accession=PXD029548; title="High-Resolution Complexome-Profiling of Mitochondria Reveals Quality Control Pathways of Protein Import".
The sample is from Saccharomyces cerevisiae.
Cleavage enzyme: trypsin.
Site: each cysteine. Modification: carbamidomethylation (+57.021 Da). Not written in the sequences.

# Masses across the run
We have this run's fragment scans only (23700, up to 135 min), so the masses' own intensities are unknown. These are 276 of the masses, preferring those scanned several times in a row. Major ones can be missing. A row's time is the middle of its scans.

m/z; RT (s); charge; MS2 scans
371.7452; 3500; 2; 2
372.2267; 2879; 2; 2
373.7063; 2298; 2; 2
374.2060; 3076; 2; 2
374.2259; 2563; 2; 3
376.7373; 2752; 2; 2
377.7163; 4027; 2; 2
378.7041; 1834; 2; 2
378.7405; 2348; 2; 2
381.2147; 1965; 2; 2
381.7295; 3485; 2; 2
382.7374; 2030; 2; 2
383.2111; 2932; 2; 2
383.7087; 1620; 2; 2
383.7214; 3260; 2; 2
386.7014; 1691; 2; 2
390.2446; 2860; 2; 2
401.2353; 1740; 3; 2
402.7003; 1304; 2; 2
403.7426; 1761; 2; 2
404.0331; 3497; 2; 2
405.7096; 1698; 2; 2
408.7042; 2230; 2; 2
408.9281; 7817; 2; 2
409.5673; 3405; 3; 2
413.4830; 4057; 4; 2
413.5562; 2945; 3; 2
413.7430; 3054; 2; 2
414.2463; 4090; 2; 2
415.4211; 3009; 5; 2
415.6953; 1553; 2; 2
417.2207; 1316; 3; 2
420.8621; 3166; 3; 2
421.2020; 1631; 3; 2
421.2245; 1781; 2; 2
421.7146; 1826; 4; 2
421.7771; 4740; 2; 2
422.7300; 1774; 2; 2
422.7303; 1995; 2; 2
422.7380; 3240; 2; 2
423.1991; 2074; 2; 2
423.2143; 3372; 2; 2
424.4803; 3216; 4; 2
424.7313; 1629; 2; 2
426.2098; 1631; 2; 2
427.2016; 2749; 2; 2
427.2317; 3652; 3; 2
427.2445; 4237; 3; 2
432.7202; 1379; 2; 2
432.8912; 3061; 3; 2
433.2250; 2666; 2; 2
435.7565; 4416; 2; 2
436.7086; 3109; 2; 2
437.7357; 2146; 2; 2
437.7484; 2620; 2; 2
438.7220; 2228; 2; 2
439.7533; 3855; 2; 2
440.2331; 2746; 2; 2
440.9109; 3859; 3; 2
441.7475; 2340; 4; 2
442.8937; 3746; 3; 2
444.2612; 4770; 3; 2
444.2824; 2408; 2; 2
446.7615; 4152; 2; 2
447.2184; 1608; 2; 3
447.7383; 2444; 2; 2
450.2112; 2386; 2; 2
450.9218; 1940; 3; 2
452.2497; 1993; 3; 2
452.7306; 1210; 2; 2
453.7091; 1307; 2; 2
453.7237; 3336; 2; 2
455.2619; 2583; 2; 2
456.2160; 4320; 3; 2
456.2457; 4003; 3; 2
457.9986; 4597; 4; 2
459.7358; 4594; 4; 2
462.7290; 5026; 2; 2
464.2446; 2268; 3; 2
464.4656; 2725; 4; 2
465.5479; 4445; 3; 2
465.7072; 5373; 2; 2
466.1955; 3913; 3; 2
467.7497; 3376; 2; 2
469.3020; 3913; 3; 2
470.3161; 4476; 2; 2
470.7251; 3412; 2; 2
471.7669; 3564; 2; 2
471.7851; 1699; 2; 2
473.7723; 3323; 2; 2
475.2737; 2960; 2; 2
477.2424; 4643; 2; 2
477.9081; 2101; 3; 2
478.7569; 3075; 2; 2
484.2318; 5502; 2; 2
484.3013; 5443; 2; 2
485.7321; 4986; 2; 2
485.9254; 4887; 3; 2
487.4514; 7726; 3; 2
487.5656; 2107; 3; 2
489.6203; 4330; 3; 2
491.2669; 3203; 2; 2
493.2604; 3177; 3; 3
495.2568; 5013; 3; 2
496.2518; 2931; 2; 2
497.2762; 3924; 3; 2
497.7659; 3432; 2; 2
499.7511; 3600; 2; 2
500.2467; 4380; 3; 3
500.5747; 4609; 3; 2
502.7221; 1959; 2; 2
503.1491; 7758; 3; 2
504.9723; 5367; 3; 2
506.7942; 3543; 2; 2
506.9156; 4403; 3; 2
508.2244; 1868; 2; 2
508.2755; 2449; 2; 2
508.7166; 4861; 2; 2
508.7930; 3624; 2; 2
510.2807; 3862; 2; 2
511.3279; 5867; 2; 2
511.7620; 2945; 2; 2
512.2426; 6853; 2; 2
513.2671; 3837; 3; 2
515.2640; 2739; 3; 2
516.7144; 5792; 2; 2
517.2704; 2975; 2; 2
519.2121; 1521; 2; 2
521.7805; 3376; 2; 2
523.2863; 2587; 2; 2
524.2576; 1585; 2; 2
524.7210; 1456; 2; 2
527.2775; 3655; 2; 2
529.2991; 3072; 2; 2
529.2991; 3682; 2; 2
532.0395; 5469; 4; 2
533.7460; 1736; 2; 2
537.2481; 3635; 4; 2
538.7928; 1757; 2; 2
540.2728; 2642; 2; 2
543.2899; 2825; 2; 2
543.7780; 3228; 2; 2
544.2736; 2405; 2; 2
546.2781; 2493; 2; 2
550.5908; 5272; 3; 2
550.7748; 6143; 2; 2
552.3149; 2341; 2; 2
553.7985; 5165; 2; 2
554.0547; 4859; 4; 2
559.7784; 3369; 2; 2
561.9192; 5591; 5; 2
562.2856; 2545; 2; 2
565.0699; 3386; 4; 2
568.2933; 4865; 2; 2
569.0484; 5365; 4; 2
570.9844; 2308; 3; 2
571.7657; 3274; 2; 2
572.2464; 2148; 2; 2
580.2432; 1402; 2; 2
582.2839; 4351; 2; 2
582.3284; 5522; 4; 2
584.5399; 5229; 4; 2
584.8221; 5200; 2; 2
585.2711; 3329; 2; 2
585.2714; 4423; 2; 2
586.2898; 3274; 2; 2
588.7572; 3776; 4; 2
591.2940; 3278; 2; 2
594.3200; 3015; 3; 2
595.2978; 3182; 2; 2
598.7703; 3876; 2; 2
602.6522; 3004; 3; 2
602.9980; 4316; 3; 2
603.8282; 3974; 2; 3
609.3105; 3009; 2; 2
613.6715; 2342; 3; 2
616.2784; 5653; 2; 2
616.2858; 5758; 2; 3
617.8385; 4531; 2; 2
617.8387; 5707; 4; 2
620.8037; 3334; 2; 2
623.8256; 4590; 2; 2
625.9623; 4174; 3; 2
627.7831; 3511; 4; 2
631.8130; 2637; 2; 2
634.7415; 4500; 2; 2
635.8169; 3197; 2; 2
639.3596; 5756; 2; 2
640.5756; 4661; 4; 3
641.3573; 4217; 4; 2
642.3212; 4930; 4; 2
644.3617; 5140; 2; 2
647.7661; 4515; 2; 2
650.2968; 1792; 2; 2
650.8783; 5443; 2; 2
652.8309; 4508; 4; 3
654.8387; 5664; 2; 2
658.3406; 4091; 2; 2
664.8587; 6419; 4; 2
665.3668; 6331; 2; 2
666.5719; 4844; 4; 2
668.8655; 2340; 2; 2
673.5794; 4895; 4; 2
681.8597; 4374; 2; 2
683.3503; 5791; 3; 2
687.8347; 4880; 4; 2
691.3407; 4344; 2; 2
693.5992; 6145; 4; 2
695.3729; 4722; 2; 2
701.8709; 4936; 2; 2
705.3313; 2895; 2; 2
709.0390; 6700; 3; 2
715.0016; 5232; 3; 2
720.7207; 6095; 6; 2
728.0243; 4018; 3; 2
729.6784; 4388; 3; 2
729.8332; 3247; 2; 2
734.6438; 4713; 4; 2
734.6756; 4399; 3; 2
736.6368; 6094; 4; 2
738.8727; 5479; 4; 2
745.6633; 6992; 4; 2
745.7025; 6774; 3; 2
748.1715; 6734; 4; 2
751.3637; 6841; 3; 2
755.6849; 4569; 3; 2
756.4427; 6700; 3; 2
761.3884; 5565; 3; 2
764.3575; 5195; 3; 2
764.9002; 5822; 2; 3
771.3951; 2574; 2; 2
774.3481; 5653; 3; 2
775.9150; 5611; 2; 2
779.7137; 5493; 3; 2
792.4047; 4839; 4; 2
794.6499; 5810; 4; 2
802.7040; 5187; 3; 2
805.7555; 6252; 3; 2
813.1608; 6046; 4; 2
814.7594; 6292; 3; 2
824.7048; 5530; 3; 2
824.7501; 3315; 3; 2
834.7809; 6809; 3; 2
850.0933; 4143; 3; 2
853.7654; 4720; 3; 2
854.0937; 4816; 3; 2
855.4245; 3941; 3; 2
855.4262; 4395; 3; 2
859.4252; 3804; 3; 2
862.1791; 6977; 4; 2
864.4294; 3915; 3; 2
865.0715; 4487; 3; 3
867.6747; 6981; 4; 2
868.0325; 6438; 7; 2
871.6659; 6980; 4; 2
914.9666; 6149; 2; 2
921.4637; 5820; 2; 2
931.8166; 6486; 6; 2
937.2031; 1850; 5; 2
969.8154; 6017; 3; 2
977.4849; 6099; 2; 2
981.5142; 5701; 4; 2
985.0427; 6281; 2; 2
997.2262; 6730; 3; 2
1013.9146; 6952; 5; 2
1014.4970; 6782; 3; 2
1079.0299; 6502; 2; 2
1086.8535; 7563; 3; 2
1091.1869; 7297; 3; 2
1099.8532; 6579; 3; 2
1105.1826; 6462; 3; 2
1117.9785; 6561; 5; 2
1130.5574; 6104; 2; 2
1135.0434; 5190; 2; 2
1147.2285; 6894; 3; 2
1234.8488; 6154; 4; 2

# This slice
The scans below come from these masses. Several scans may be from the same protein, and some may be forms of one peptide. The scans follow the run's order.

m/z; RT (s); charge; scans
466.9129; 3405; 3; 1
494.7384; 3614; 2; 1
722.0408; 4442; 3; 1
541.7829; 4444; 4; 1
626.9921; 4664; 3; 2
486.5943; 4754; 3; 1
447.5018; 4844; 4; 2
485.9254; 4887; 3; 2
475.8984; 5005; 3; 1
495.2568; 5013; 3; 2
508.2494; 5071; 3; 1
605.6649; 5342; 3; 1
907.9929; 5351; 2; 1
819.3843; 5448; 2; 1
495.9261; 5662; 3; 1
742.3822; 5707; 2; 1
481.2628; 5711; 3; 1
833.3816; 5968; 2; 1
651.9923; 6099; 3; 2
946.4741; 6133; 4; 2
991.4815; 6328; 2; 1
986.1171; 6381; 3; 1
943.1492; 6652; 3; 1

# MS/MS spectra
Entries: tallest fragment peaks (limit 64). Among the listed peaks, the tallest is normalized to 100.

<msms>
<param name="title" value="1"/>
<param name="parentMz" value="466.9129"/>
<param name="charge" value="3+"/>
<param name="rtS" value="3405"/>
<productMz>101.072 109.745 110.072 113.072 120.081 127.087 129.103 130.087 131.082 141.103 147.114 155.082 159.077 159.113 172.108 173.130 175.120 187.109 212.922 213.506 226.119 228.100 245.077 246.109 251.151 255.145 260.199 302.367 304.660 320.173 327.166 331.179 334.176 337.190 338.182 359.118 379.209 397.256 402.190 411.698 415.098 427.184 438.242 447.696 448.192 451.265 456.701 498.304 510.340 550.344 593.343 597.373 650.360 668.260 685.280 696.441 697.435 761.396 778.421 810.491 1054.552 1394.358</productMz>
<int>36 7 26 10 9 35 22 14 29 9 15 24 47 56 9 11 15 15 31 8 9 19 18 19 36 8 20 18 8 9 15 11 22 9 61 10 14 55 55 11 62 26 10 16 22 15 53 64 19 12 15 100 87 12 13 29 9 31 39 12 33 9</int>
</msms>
Assigned peaks: 147.114 [y1] | 260.199 [y2] | 397.256 [y3] | 510.340 [y4] | 597.373 [y5] | 696.441 [y6] | 810.491 [y7] | 1054.552 [y9] | 159.077 [b2] | 246.109 [b3] | 129.103 [y1-H2O] | 130.087 [y1-NH3] | 228.100 [b3-H2O] | 327.166 [b4-H2O] | 685.280 [b7-H2O] | 131.082 [a2] | 320.173 [internal-SIH-H2O] | 338.182 [internal-SIH] | 359.118 [internal-DEN] | 451.265 [internal-SIHL] | 110.072 [imm H]
Assignment: TGSVDENVSIHLK - 0.99

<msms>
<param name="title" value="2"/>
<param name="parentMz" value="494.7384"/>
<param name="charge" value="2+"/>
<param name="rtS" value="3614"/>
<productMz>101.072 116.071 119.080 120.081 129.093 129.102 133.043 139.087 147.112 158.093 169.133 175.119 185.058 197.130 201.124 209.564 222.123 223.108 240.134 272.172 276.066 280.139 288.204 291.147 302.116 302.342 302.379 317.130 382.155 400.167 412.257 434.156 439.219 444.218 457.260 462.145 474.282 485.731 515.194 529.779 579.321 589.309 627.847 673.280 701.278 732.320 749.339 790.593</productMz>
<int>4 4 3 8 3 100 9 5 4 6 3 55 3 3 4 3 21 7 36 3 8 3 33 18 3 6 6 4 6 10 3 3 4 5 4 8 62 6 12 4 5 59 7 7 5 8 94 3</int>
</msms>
Assigned peaks: 175.119 [y1] | 288.204 [y2] | 474.282 [y3] | 589.309 [y4] | 749.339 [y5] | 439.219 [y6++] | 240.134 [b2] | 400.167 [b3] | 515.194 [b4] | 701.278 [b5] | 158.093 [y1-NH3] | 457.260 [y3-NH3] | 732.320 [y5-NH3] | 222.123 [b2-H2O] | 223.108 [b2-NH3] | 382.155 [b3-H2O] | 673.280 [a5] | 485.731 [parent-H2O++] | 276.066 [internal-CD] | 302.116 [internal-DW] | 462.145 [internal-CDW] | 101.072 [imm Q] | 133.043 [imm C(cam)]
Assignment: [-17.0265]-QKCDWLR - 0.99

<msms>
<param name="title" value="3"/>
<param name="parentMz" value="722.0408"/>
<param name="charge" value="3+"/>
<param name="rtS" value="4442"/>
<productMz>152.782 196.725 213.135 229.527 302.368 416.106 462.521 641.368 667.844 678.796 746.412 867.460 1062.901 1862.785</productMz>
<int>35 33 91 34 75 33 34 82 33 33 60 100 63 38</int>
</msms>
Assigned peaks: 746.412 [y6] | 641.368 [b5] | 867.460 [b7]
Assignment: ERIEIPEPYQYTVDQKR - 0.60

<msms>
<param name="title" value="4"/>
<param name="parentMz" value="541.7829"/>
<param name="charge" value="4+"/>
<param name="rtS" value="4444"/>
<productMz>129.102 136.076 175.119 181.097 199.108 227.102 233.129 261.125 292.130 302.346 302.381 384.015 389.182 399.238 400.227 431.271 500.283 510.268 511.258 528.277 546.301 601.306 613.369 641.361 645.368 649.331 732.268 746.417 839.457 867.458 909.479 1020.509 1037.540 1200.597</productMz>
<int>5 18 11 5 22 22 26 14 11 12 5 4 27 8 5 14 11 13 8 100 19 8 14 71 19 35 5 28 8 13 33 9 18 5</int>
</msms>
Assigned peaks: 175.119 [y1] | 431.271 [y3] | 546.301 [y4] | 645.368 [y5] | 746.417 [y6] | 909.479 [y7] | 1037.540 [y8] | 1200.597 [y9] | 649.331 [y10++] | 399.238 [b3] | 528.277 [b4] | 641.361 [b5] | 867.458 [b7] | 1020.509 [y8-NH3] | 510.268 [b4-H2O] | 500.283 [a4] | 613.369 [a5] | 839.457 [a7] | 199.108 [internal-PE-CO] | 227.102 [internal-PE] | 233.129 [internal-PY-CO] | 261.125 [internal-PY] | 292.130 [internal-YQ] | 389.182 [internal-PYQ] | 136.076 [imm Y]
Assignment: ERIEIPEPYQYTVDQKR - 0.99

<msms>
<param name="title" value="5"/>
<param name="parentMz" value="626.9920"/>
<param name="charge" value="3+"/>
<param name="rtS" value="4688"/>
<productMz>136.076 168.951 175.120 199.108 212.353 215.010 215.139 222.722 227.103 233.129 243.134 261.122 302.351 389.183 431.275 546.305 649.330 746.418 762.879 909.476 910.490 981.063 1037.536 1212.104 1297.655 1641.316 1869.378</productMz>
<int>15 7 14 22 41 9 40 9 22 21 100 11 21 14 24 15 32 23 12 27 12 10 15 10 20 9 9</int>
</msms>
Relative to scan 4, this peptide measures about 285.15 Da lighter. Recurring here: scan 4's y1, y3, y4, y6, y7, y8 and y10++. Shifted by that mass: that scan's b4 to 243.134 (b2 here).
Assigned peaks: 175.120 [y1] | 431.275 [y3] | 546.305 [y4] | 746.418 [y6] | 909.476 [y7] | 1037.536 [y8] | 1297.655 [y10] | 649.330 [y10++] | 243.134 [b2] | 215.139 [a2] | 199.108 [internal-PE-CO] | 227.103 [internal-PE] | 233.129 [internal-PY-CO] | 261.122 [internal-PY] | 389.183 [internal-PYQ] | 136.076 [imm Y]
Assignment: IEIPEPYQYTVDQKR - 0.99

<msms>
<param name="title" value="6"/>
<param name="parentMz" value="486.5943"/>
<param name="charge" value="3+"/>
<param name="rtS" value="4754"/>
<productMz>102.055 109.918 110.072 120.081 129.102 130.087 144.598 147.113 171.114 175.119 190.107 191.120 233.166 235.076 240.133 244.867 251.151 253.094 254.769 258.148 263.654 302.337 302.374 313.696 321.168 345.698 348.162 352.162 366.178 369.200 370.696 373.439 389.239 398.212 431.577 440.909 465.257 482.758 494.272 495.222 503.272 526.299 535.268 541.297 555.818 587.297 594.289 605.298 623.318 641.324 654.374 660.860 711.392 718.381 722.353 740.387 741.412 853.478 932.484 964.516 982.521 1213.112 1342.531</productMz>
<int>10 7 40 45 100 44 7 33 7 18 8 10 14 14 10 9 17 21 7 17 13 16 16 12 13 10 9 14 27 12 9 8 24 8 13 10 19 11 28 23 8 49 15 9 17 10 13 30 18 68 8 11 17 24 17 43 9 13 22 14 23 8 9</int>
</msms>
Assigned peaks: 147.113 [y1] | 389.239 [y3] | 526.299 [y4] | 263.654 [y4++] | 641.324 [y5] | 321.168 [y5++] | 740.387 [y6] | 370.696 [y6++] | 853.478 [y7] | 982.521 [y8] | 555.818 [y9++] | 235.076 [b2] | 348.162 [b3] | 605.298 [b5] | 718.381 [b6] | 932.484 [b8] | 535.268 [b9++] | 129.102 [y1-H2O] | 130.087 [y1-NH3] | 258.148 [y2-H2O] | 623.318 [y5-H2O] | 964.516 [y8-H2O] | 482.758 [y8-H2O++] | 541.297 [b5-CH4SO] | 587.297 [b5-H2O] | 251.151 [internal-HL] | 253.094 [internal-DH] | 352.162 [internal-VDH] | 366.178 [internal-DHL] | 495.222 [internal-DHLE] | 102.055 [imm E] | 110.072 [imm H]
Assignment: M[+15.9949]SLKEIVDHLEK - 0.99

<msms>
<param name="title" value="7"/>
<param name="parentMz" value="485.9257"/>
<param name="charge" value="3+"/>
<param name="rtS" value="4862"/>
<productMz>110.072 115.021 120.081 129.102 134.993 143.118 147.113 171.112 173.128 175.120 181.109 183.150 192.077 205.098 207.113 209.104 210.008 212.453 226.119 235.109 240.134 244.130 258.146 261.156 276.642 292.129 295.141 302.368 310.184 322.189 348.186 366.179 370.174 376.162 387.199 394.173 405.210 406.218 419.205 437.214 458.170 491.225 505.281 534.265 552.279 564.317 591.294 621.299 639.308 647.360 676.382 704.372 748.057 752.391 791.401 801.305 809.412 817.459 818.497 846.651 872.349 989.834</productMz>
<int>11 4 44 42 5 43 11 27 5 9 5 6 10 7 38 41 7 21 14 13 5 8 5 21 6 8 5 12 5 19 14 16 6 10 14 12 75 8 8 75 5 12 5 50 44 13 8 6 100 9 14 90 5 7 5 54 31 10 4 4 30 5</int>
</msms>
Assigned peaks: 147.113 [y1] | 261.156 [y2] | 348.186 [y3] | 405.210 [y4] | 552.279 [y5] | 276.642 [y5++] | 639.308 [y6] | 752.391 [y7] | 809.412 [y8] | 209.104 [b2] | 322.189 [b3] | 437.214 [b4] | 534.265 [b5] | 647.360 [b6] | 704.372 [b7] | 817.459 [b8] | 129.102 [y1-H2O] | 244.130 [y2-NH3] | 387.199 [y4-H2O] | 621.299 [y6-H2O] | 791.401 [y8-H2O] | 419.205 [b4-H2O] | 181.109 [a2] | 676.382 [a7] | 143.118 [internal-LG-CO] | 171.112 [internal-LG] | 205.098 [internal-FG] | 207.113 [internal-SF-CO] | 235.109 [internal-SF] | 240.134 [internal-GIS-H2O] | 258.146 [internal-GIS] | 292.129 [internal-SFG] | 366.179 [internal-HID] | 110.072 [imm H] | 120.081 [imm F]
Assignment: AHIDPLGISFGSNK - 0.99

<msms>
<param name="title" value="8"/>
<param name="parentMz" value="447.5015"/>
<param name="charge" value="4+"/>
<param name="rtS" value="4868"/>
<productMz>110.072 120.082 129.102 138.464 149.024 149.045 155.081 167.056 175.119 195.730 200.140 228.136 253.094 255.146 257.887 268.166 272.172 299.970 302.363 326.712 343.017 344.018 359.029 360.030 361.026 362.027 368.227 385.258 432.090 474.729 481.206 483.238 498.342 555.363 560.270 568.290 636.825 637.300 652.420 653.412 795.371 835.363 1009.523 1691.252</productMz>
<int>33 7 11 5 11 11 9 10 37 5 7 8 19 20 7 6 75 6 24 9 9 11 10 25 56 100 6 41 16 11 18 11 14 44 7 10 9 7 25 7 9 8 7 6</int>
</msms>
Assigned peaks: 175.119 [y1] | 272.172 [y2] | 385.258 [y3] | 498.342 [y4] | 555.363 [y5] | 652.420 [y6] | 326.712 [y6++] | 253.094 [b2] | 481.206 [b4] | 483.238 [b8++] | 568.290 [b10++] | 255.146 [y2-NH3] | 368.227 [y3-NH3] | 474.729 [b8-NH3++] | 636.825 [b12-NH3++] | 155.081 [internal-GP] | 200.140 [internal-IN-CO] | 228.136 [internal-IN] | 268.166 [internal-LGP] | 110.072 [imm H]
Assignment: HDLDKEINLGPGILPR - 0.99

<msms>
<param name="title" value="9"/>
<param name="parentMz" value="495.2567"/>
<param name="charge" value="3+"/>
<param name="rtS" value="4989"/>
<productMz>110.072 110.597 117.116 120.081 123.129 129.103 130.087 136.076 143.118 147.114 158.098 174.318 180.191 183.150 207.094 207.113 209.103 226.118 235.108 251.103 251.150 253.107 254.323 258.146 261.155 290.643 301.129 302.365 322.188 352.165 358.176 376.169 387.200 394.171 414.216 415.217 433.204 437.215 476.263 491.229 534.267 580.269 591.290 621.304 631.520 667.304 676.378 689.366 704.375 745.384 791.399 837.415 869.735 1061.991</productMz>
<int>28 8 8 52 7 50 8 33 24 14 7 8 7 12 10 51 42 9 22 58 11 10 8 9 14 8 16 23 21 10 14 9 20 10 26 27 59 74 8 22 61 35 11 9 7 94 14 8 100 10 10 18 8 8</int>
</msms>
Compared with scan 7, this peptide measures about 27.99 Da heavier. Shared peaks include that scan's b2, b3, b4, b5, b7, y1 and y2. Moved by the same mass, divided by the ion's charge: scan 7's y4 to 433.204, y5 to 580.269, y5++ to 290.643, y6 to 667.304, y8 to 837.415.
Assigned peaks: 147.114 [y1] | 261.155 [y2] | 433.204 [y4] | 580.269 [y5] | 290.643 [y5++] | 667.304 [y6] | 837.415 [y8] | 209.103 [b2] | 322.188 [b3] | 437.215 [b4] | 534.267 [b5] | 704.375 [b7] | 129.103 [y1-H2O] | 130.087 [y1-NH3] | 358.176 [y3-H2O] | 676.378 [a7] | 207.113 [internal-SF-CO] | 235.108 [internal-SF] | 251.150 [internal-HI] | 258.146 [internal-GIS] | 110.072 [imm H] | 120.081 [imm F]
Assignment: AHIDPLGISFGS[+27.9949]NK - 0.90

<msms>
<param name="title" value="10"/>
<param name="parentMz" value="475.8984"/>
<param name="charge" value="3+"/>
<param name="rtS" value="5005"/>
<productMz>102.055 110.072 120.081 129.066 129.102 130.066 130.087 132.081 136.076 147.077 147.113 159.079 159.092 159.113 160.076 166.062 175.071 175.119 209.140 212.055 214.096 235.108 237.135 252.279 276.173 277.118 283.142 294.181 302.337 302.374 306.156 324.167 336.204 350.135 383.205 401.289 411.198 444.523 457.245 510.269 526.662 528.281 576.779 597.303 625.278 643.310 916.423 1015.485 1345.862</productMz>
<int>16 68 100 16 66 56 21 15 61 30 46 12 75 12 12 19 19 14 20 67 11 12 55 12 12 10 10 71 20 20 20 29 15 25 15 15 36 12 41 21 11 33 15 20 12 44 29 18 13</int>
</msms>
Assigned peaks: 147.113 [y1] | 294.181 [y2] | 457.245 [y3] | 528.281 [y4] | 643.310 [y5] | 916.423 [y7] | 1015.485 [y8] | 576.779 [y9++] | 175.071 [b2] | 411.198 [b4] | 510.269 [b5] | 597.303 [b6] | 129.102 [y1-H2O] | 130.087 [y1-NH3] | 276.173 [y2-H2O] | 147.077 [a2] | 383.205 [a4] | 209.140 [internal-VH-CO] | 235.108 [internal-AY] | 237.135 [internal-VH] | 306.156 [internal-SVH-H2O] | 324.167 [internal-SVH] | 336.204 [internal-VHV] | 350.135 [internal-DAY] | 110.072 [imm H] | 120.081 [imm F] | 136.076 [imm Y] | 159.092 [imm W]
Assignment: SSVHVSWDAYFK - 0.99

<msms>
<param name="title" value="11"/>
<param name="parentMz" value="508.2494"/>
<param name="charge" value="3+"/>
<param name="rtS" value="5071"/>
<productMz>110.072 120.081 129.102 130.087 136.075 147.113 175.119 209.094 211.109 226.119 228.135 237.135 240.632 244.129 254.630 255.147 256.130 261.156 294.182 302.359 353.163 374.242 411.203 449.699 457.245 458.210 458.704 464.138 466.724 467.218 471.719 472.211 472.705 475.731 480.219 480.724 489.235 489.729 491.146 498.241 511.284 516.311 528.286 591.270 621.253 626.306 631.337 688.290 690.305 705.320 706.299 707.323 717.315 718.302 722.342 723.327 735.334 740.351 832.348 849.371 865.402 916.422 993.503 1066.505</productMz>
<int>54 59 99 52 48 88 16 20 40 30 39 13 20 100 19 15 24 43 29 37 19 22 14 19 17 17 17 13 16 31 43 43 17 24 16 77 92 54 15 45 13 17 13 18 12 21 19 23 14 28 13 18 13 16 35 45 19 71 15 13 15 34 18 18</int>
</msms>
Compared with scan 10, the neutral mass is about 97.05 Da heavier. Shared peaks include scan 10's y1, y2, y3, y4 and y7.
Assigned peaks: 147.113 [y1] | 294.182 [y2] | 457.245 [y3] | 528.286 [y4] | 916.422 [y7] | 254.630 [b5++] | 1066.505 [b10] | 129.102 [y1-H2O] | 130.087 [y1-NH3] | 256.130 [y4-NH3++] | 244.129 [a3] | 411.203 [internal-SSVH] | 110.072 [imm H] | 120.081 [imm F] | 136.075 [imm Y]
Assignment: PSSVHVSWDAYFK - 0.99

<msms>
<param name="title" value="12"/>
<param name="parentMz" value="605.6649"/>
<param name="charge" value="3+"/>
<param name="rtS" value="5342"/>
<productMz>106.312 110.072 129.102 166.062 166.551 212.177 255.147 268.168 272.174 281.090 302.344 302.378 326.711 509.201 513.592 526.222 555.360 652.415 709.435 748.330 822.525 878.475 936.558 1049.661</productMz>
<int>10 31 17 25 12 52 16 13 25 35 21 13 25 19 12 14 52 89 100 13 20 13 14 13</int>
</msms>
Relative to scan 8, this peptide measures about 28.00 Da heavier. Recurring here: that scan's y2, y5, y6 and y6++. Shifted by that mass: that scan's b2 to 281.090, b4 to 509.201.
Assigned peaks: 272.174 [y2] | 555.360 [y5] | 652.415 [y6] | 326.711 [y6++] | 709.435 [y7] | 822.525 [y8] | 936.558 [y9] | 1049.661 [y10] | 166.062 [b1] | 281.090 [b2] | 509.201 [b4] | 255.147 [y2-NH3] | 748.330 [b6-H2O] | 268.168 [internal-LGP] | 110.072 [imm H]
Assignment: [+27.9949]-HDLDKEINLGPGILPR - 0.90

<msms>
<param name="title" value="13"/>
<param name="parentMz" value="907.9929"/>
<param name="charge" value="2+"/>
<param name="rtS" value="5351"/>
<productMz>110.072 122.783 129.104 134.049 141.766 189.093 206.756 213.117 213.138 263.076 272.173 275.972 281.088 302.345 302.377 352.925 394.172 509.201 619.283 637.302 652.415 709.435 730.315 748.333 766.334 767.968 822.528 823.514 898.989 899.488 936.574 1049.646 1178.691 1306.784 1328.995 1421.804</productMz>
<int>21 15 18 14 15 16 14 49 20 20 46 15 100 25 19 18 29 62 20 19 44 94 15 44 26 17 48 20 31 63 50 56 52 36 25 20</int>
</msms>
Same neutral mass as scan 12, in a different charge state and at about the same time. Recurring here: scan 12's b2, b4, y2, y6, y7, y8, y9 and y10.
Assigned peaks: 272.173 [y2] | 652.415 [y6] | 709.435 [y7] | 822.528 [y8] | 936.574 [y9] | 1049.646 [y10] | 1178.691 [y11] | 1306.784 [y12] | 1421.804 [y13] | 281.088 [b2] | 394.172 [b3] | 509.201 [b4] | 637.302 [b5] | 766.334 [b6] | 263.076 [b2-H2O] | 619.283 [b5-H2O] | 748.333 [b6-H2O] | 898.989 [parent-H2O++] | 899.488 [parent-NH3++] | 110.072 [imm H]
Assignment: [+27.9949]-HDLDKEINLGPGILPR - 0.90

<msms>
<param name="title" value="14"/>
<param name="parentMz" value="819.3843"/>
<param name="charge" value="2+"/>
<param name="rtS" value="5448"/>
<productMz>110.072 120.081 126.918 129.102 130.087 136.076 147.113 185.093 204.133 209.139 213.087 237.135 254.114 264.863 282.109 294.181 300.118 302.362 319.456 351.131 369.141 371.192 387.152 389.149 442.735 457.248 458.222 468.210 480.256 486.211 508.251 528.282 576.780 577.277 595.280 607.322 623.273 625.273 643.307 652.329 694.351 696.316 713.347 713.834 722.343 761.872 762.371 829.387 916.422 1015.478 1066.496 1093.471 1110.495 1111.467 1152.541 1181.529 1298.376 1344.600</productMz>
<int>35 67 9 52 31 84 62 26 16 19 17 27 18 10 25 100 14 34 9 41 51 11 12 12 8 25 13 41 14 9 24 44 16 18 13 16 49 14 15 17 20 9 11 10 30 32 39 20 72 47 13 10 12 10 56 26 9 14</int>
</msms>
Against scan 11, the neutral mass is about 115.03 Da heavier. Shared peaks include that scan's y1, y2, y3, y4 and y7. Moved by the same mass: that scan's b10 to 1181.529 (b11 here).
Assigned peaks: 147.113 [y1] | 294.181 [y2] | 457.248 [y3] | 528.282 [y4] | 643.307 [y5] | 829.387 [y6] | 916.422 [y7] | 1015.478 [y8] | 508.251 [y8++] | 1152.541 [y9] | 576.780 [y9++] | 713.347 [y12++] | 761.872 [y13++] | 213.087 [b2] | 300.118 [b3] | 387.152 [b4] | 486.211 [b5] | 623.273 [b6] | 722.343 [b7] | 1110.495 [b10] | 1181.529 [b11] | 1344.600 [b12] | 129.102 [y1-H2O] | 130.087 [y1-NH3] | 282.109 [b3-H2O] | 369.141 [b4-H2O] | 468.210 [b5-H2O] | 185.093 [a2] | 458.222 [a5] | 595.280 [a6] | 694.351 [a7] | 209.139 [internal-VH-CO] | 237.135 [internal-VH] | 371.192 [internal-PSSV] | 389.149 [internal-SWD] | 607.322 [internal-PSSVHV] | 110.072 [imm H] | 120.081 [imm F] | 136.076 [imm Y] | 577.277 [y9++ M+1] | 762.371 [y13++ M+1]
Assignment: DPSSVHVSWDAYFK - 0.99

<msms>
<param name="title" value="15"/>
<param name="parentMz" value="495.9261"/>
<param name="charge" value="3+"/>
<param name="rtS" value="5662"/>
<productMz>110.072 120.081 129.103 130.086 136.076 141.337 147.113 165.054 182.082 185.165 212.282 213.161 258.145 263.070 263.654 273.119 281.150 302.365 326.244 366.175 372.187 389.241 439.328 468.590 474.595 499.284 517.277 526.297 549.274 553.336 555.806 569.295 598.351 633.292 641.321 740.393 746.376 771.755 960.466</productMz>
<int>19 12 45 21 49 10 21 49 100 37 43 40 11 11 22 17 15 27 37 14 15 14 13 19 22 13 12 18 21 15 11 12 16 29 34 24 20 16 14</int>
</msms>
Relative to scan 6, this peptide measures about 28.00 Da heavier. The peaks in common include that scan's y1, y3, y4, y4++, y5, y6 and y9++. Shifted by that mass, divided by the ion's charge: scan 6's b2 to 263.070, b5 to 633.292, b6 to 746.376, b8 to 960.466, b9++ to 549.274.
Assigned peaks: 147.113 [y1] | 389.241 [y3] | 526.297 [y4] | 263.654 [y4++] | 641.321 [y5] | 740.393 [y6] | 555.806 [y9++] | 263.070 [b2] | 633.292 [b5] | 746.376 [b6] | 960.466 [b8] | 549.274 [b9++] | 129.103 [y1-H2O] | 130.086 [y1-NH3] | 258.145 [y2-H2O] | 569.295 [b5-CH4SO] | 474.595 [parent-CH4SO+++] | 366.175 [internal-DHL] | 110.072 [imm H]
Assignment: M[+15.9949]S[+27.9949]LKEIVDHLEK - 0.55; alternatively [+27.9949]-M[+15.9949]SLKEIVDHLEK - 0.35
The site of the modification is ambiguous.

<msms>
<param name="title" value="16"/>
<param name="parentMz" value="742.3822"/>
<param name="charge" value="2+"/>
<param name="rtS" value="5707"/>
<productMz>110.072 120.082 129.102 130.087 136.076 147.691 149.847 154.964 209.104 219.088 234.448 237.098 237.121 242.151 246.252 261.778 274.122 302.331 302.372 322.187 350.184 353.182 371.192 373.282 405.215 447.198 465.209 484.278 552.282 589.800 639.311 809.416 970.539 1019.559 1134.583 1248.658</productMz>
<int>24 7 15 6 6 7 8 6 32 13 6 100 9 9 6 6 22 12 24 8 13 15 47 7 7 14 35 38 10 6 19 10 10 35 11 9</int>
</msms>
Relative to scan 7, this peptide measures about 27.99 Da heavier. The peaks in common include scan 7's y4, y5, y6 and y8. Moved by the same mass: that scan's b2 to 237.098, b3 to 350.184, b4 to 465.209.
Assigned peaks: 405.215 [y4] | 552.282 [y5] | 639.311 [y6] | 809.416 [y8] | 1019.559 [y10] | 1134.583 [y11] | 237.098 [b2] | 350.184 [b3] | 465.209 [b4] | 129.102 [y1-H2O] | 130.087 [y1-NH3] | 219.088 [b2-H2O] | 447.198 [b4-H2O] | 209.104 [a2] | 322.187 [a3] | 110.072 [imm H] | 120.082 [imm F]
Assignment: [+27.9949]-AHIDPLGISFGSNK - 0.80

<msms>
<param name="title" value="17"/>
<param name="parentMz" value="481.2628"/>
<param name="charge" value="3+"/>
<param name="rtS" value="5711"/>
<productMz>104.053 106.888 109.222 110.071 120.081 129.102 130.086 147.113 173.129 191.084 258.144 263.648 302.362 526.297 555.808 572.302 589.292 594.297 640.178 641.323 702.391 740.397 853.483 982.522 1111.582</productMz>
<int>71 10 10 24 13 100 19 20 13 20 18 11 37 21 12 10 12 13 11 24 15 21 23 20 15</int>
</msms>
Compared with scan 6, this peptide measures about 15.99 Da lighter. Recurring here: scan 6's y1, y4, y4++, y5, y6, y7, y8 and y9++. Moved by the same mass: that scan's b5 to 589.292, b6 to 702.391.
Assigned peaks: 147.113 [y1] | 526.297 [y4] | 263.648 [y4++] | 641.323 [y5] | 740.397 [y6] | 853.483 [y7] | 982.522 [y8] | 555.808 [y9++] | 589.292 [b5] | 702.391 [b6] | 129.102 [y1-H2O] | 130.086 [y1-NH3] | 258.144 [y2-H2O] | 191.084 [a2] | 104.053 [imm M] | 110.071 [imm H]
Assignment: MSLKEIVDHLEK - 0.99

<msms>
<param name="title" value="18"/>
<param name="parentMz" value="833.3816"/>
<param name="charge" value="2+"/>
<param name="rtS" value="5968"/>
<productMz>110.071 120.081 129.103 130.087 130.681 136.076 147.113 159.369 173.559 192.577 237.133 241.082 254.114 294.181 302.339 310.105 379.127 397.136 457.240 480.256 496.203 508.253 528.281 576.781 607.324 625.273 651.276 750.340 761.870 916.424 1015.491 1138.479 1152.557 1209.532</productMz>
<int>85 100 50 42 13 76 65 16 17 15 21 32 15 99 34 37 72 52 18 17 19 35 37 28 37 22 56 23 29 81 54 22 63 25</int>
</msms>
Relative to scan 14, the neutral mass is about 27.99 Da heavier. Recurring here: that scan's y3, y4, y7, y8, y8++, y9, y9++ and y13++. Shifted by that mass: that scan's b2 to 241.082, b6 to 651.276, b7 to 750.340, b10 to 1138.479, b11 to 1209.532.
Assigned peaks: 147.113 [y1] | 294.181 [y2] | 457.240 [y3] | 528.281 [y4] | 916.424 [y7] | 1015.491 [y8] | 508.253 [y8++] | 1152.557 [y9] | 576.781 [y9++] | 761.870 [y13++] | 241.082 [b2] | 651.276 [b6] | 750.340 [b7] | 1138.479 [b10] | 1209.532 [b11] | 129.103 [y1-H2O] | 130.087 [y1-NH3] | 310.105 [b3-H2O] | 397.136 [b4-H2O] | 496.203 [b5-H2O] | 237.133 [internal-VH] | 607.324 [internal-PSSVHV] | 110.071 [imm H] | 120.081 [imm F] | 136.076 [imm Y]
Assignment: [+27.9949]-DPSSVHVSWDAYFK - 0.90

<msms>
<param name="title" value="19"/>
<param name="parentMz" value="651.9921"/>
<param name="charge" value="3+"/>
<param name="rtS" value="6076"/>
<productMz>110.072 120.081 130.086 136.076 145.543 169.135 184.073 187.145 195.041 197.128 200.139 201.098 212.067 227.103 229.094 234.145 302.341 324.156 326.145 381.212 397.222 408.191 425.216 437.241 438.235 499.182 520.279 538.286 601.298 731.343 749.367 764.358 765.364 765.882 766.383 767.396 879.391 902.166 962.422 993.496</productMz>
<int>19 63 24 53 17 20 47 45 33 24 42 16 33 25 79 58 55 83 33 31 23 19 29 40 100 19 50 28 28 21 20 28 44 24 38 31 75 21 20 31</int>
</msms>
Assigned peaks: 234.145 [y2] | 381.212 [y3] | 438.235 [y4] | 601.298 [y5] | 764.358 [y6] | 879.391 [y7] | 229.094 [b2] | 326.145 [b3] | 425.216 [b4] | 130.086 [y1-NH3] | 212.067 [b2-NH3] | 408.191 [b4-NH3] | 731.343 [b7-NH3] | 201.098 [a2] | 397.222 [a4] | 169.135 [internal-PV-CO] | 197.128 [internal-PV] | 227.103 [internal-PE] | 324.156 [internal-PPE] | 437.241 [internal-PPEL] | 499.182 [internal-DYYG] | 520.279 [internal-PVPPE] | 538.286 [internal-PPELT] | 120.081 [imm F] | 136.076 [imm Y]
Assignment: NNPVPPELTLDYYGFSK - 0.99

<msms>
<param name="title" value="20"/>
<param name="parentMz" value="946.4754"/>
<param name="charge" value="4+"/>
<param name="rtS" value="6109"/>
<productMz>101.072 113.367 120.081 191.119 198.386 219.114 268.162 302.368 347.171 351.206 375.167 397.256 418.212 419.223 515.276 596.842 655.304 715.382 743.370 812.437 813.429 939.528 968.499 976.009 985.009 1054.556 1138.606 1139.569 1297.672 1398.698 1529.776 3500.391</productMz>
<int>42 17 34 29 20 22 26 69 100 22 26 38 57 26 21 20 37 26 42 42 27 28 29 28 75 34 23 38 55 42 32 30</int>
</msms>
Assigned peaks: 397.256 [y3] | 939.528 [y8] | 1054.556 [y9] | 1297.672 [y12] | 1398.698 [y13] | 1529.776 [y14] | 985.009 [y19++] | 219.114 [b2] | 347.171 [b3] | 418.212 [b4] | 812.437 [b8] | 976.009 [y19-H2O++] | 191.119 [a2] | 101.072 [imm Q] | 120.081 [imm F]
Assignment: AFQAPPSISNFPQGTEAAPLGTAMTGSVDENVSIHLK - 0.90

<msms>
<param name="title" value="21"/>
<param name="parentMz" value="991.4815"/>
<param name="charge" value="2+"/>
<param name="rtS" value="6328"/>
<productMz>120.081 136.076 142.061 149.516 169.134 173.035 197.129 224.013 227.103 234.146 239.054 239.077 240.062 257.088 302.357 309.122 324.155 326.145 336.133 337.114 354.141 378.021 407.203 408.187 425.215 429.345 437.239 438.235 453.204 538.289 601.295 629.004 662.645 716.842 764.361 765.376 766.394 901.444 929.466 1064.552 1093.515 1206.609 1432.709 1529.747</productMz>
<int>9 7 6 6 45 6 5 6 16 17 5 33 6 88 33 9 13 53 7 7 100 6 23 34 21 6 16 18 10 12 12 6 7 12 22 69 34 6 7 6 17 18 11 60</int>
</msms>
Relative to scan 19, the neutral mass is about 27.99 Da heavier. Recurring here: scan 19's y2, y4, y5 and y6. Shifted by that mass: that scan's b2 to 257.088, b3 to 354.141, b4 to 453.204.
Assigned peaks: 234.146 [y2] | 438.235 [y4] | 601.295 [y5] | 764.361 [y6] | 1093.515 [y9] | 1206.609 [y10] | 1432.709 [y12] | 716.842 [y12++] | 1529.747 [y13] | 765.376 [y13++] | 257.088 [b2] | 354.141 [b3] | 453.204 [b4] | 239.077 [b2-H2O] | 240.062 [b2-NH3] | 336.133 [b3-H2O] | 337.114 [b3-NH3] | 326.145 [a3] | 425.215 [a4] | 169.134 [internal-PV-CO] | 197.129 [internal-PV] | 227.103 [internal-PE] | 324.155 [internal-PPE] | 437.239 [internal-PPEL] | 538.289 [internal-PPELT] | 120.081 [imm F] | 136.076 [imm Y]
Assignment: [+27.9949]-NNPVPPELTLDYYGFSK - 0.70

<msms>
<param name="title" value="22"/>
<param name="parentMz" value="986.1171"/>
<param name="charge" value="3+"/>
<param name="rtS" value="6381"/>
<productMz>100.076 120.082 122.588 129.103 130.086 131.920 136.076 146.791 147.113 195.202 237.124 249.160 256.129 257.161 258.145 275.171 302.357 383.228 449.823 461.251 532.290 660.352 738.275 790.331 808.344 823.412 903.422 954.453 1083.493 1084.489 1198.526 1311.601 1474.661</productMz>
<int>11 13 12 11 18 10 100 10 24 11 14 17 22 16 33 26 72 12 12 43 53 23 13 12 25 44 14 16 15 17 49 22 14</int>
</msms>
Assigned peaks: 147.113 [y1] | 275.171 [y2] | 461.251 [y3] | 532.290 [y4] | 660.352 [y5] | 823.412 [y6] | 954.453 [y7] | 1083.493 [y8] | 1198.526 [y9] | 1311.601 [y10] | 1474.661 [y11] | 808.344 [b8] | 129.103 [y1-H2O] | 130.086 [y1-NH3] | 257.161 [y2-H2O] | 258.145 [y2-NH3] | 256.129 [b3-H2O] | 790.331 [b8-H2O] | 903.422 [b9-H2O] | 120.082 [imm F] | 136.076 [imm Y] | 1084.489 [y8 M+1]
Assignment: ATTGTDNFLSTSNATYIDEMYQAWQK - 0.90

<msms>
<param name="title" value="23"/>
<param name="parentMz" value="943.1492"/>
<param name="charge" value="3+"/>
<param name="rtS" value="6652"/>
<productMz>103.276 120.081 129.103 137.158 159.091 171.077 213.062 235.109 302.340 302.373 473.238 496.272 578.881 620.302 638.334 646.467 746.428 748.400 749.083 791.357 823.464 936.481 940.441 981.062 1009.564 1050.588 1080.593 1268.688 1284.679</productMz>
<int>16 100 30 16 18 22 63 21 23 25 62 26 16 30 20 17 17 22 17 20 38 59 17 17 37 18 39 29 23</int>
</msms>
Assigned peaks: 473.238 [y4] | 620.302 [y5] | 748.400 [y6] | 936.481 [y8] | 823.464 [b7] | 1009.564 [b8] | 1080.593 [b9] | 1268.688 [b11] | 129.103 [y1-H2O] | 496.272 [b8-H2O++] | 235.109 [internal-SF] | 120.081 [imm F] | 159.091 [imm W]
Assignment: [-17.0265]-QILDRLTWATSFESFLSTKFPNDK - 0.90

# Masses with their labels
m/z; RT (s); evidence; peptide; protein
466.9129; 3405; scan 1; TGSVDENVSIHLK; KGD1
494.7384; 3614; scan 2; [-17.0265]-QKCDWLR; KGD1
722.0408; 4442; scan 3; ERIEIPEPYQYTVDQKR (uncertain); KGD1, if the peptide is right
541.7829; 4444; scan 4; ERIEIPEPYQYTVDQKR; KGD1
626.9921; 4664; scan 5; IEIPEPYQYTVDQKR; KGD1
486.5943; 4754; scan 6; M[+15.9949]SLKEIVDHLEK; KGD1
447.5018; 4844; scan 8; HDLDKEINLGPGILPR; KGD1
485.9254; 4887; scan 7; AHIDPLGISFGSNK; KGD1
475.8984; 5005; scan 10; SSVHVSWDAYFK; KGD1
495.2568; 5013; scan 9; AHIDPLGISFGS[+27.9949]NK; KGD1
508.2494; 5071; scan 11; PSSVHVSWDAYFK; KGD1
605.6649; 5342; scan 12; [+27.9949]-HDLDKEINLGPGILPR; KGD1
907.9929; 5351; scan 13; [+27.9949]-HDLDKEINLGPGILPR; KGD1
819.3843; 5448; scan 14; DPSSVHVSWDAYFK; KGD1
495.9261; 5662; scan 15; M[+15.9949]S[+27.9949]LKEIVDHLEK (site uncertain); KGD1
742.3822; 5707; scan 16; [+27.9949]-AHIDPLGISFGSNK (uncertain); KGD1, if the peptide is right
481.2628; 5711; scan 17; MSLKEIVDHLEK; KGD1
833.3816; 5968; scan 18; [+27.9949]-DPSSVHVSWDAYFK; KGD1
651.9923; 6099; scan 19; NNPVPPELTLDYYGFSK; KGD1
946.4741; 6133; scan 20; AFQAPPSISNFPQGTEAAPLGTAMTGSVDENVSIHLK; KGD1
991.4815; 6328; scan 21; [+27.9949]-NNPVPPELTLDYYGFSK (uncertain); KGD1, if the peptide is right
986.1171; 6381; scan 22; ATTGTDNFLSTSNATYIDEMYQAWQK; KGD1
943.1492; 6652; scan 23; [-17.0265]-QILDRLTWATSFESFLSTKFPNDK; KGD1

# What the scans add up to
- Scans 1, 2, 4, 5, 6, 7, 8, 9, 10, 11, 12, 13, 14, 15, 17, 18, 19, 20, 22 and 23: 14 peptides of 2-oxoglutarate dehydrogenase, mitochondrial (KGD1, P20967). These scans cover residues 37-76, 88-124, 140-186, 195-206 and 223-270 of its 1014 residues. Scans 3, 16 and 21 may belong here too.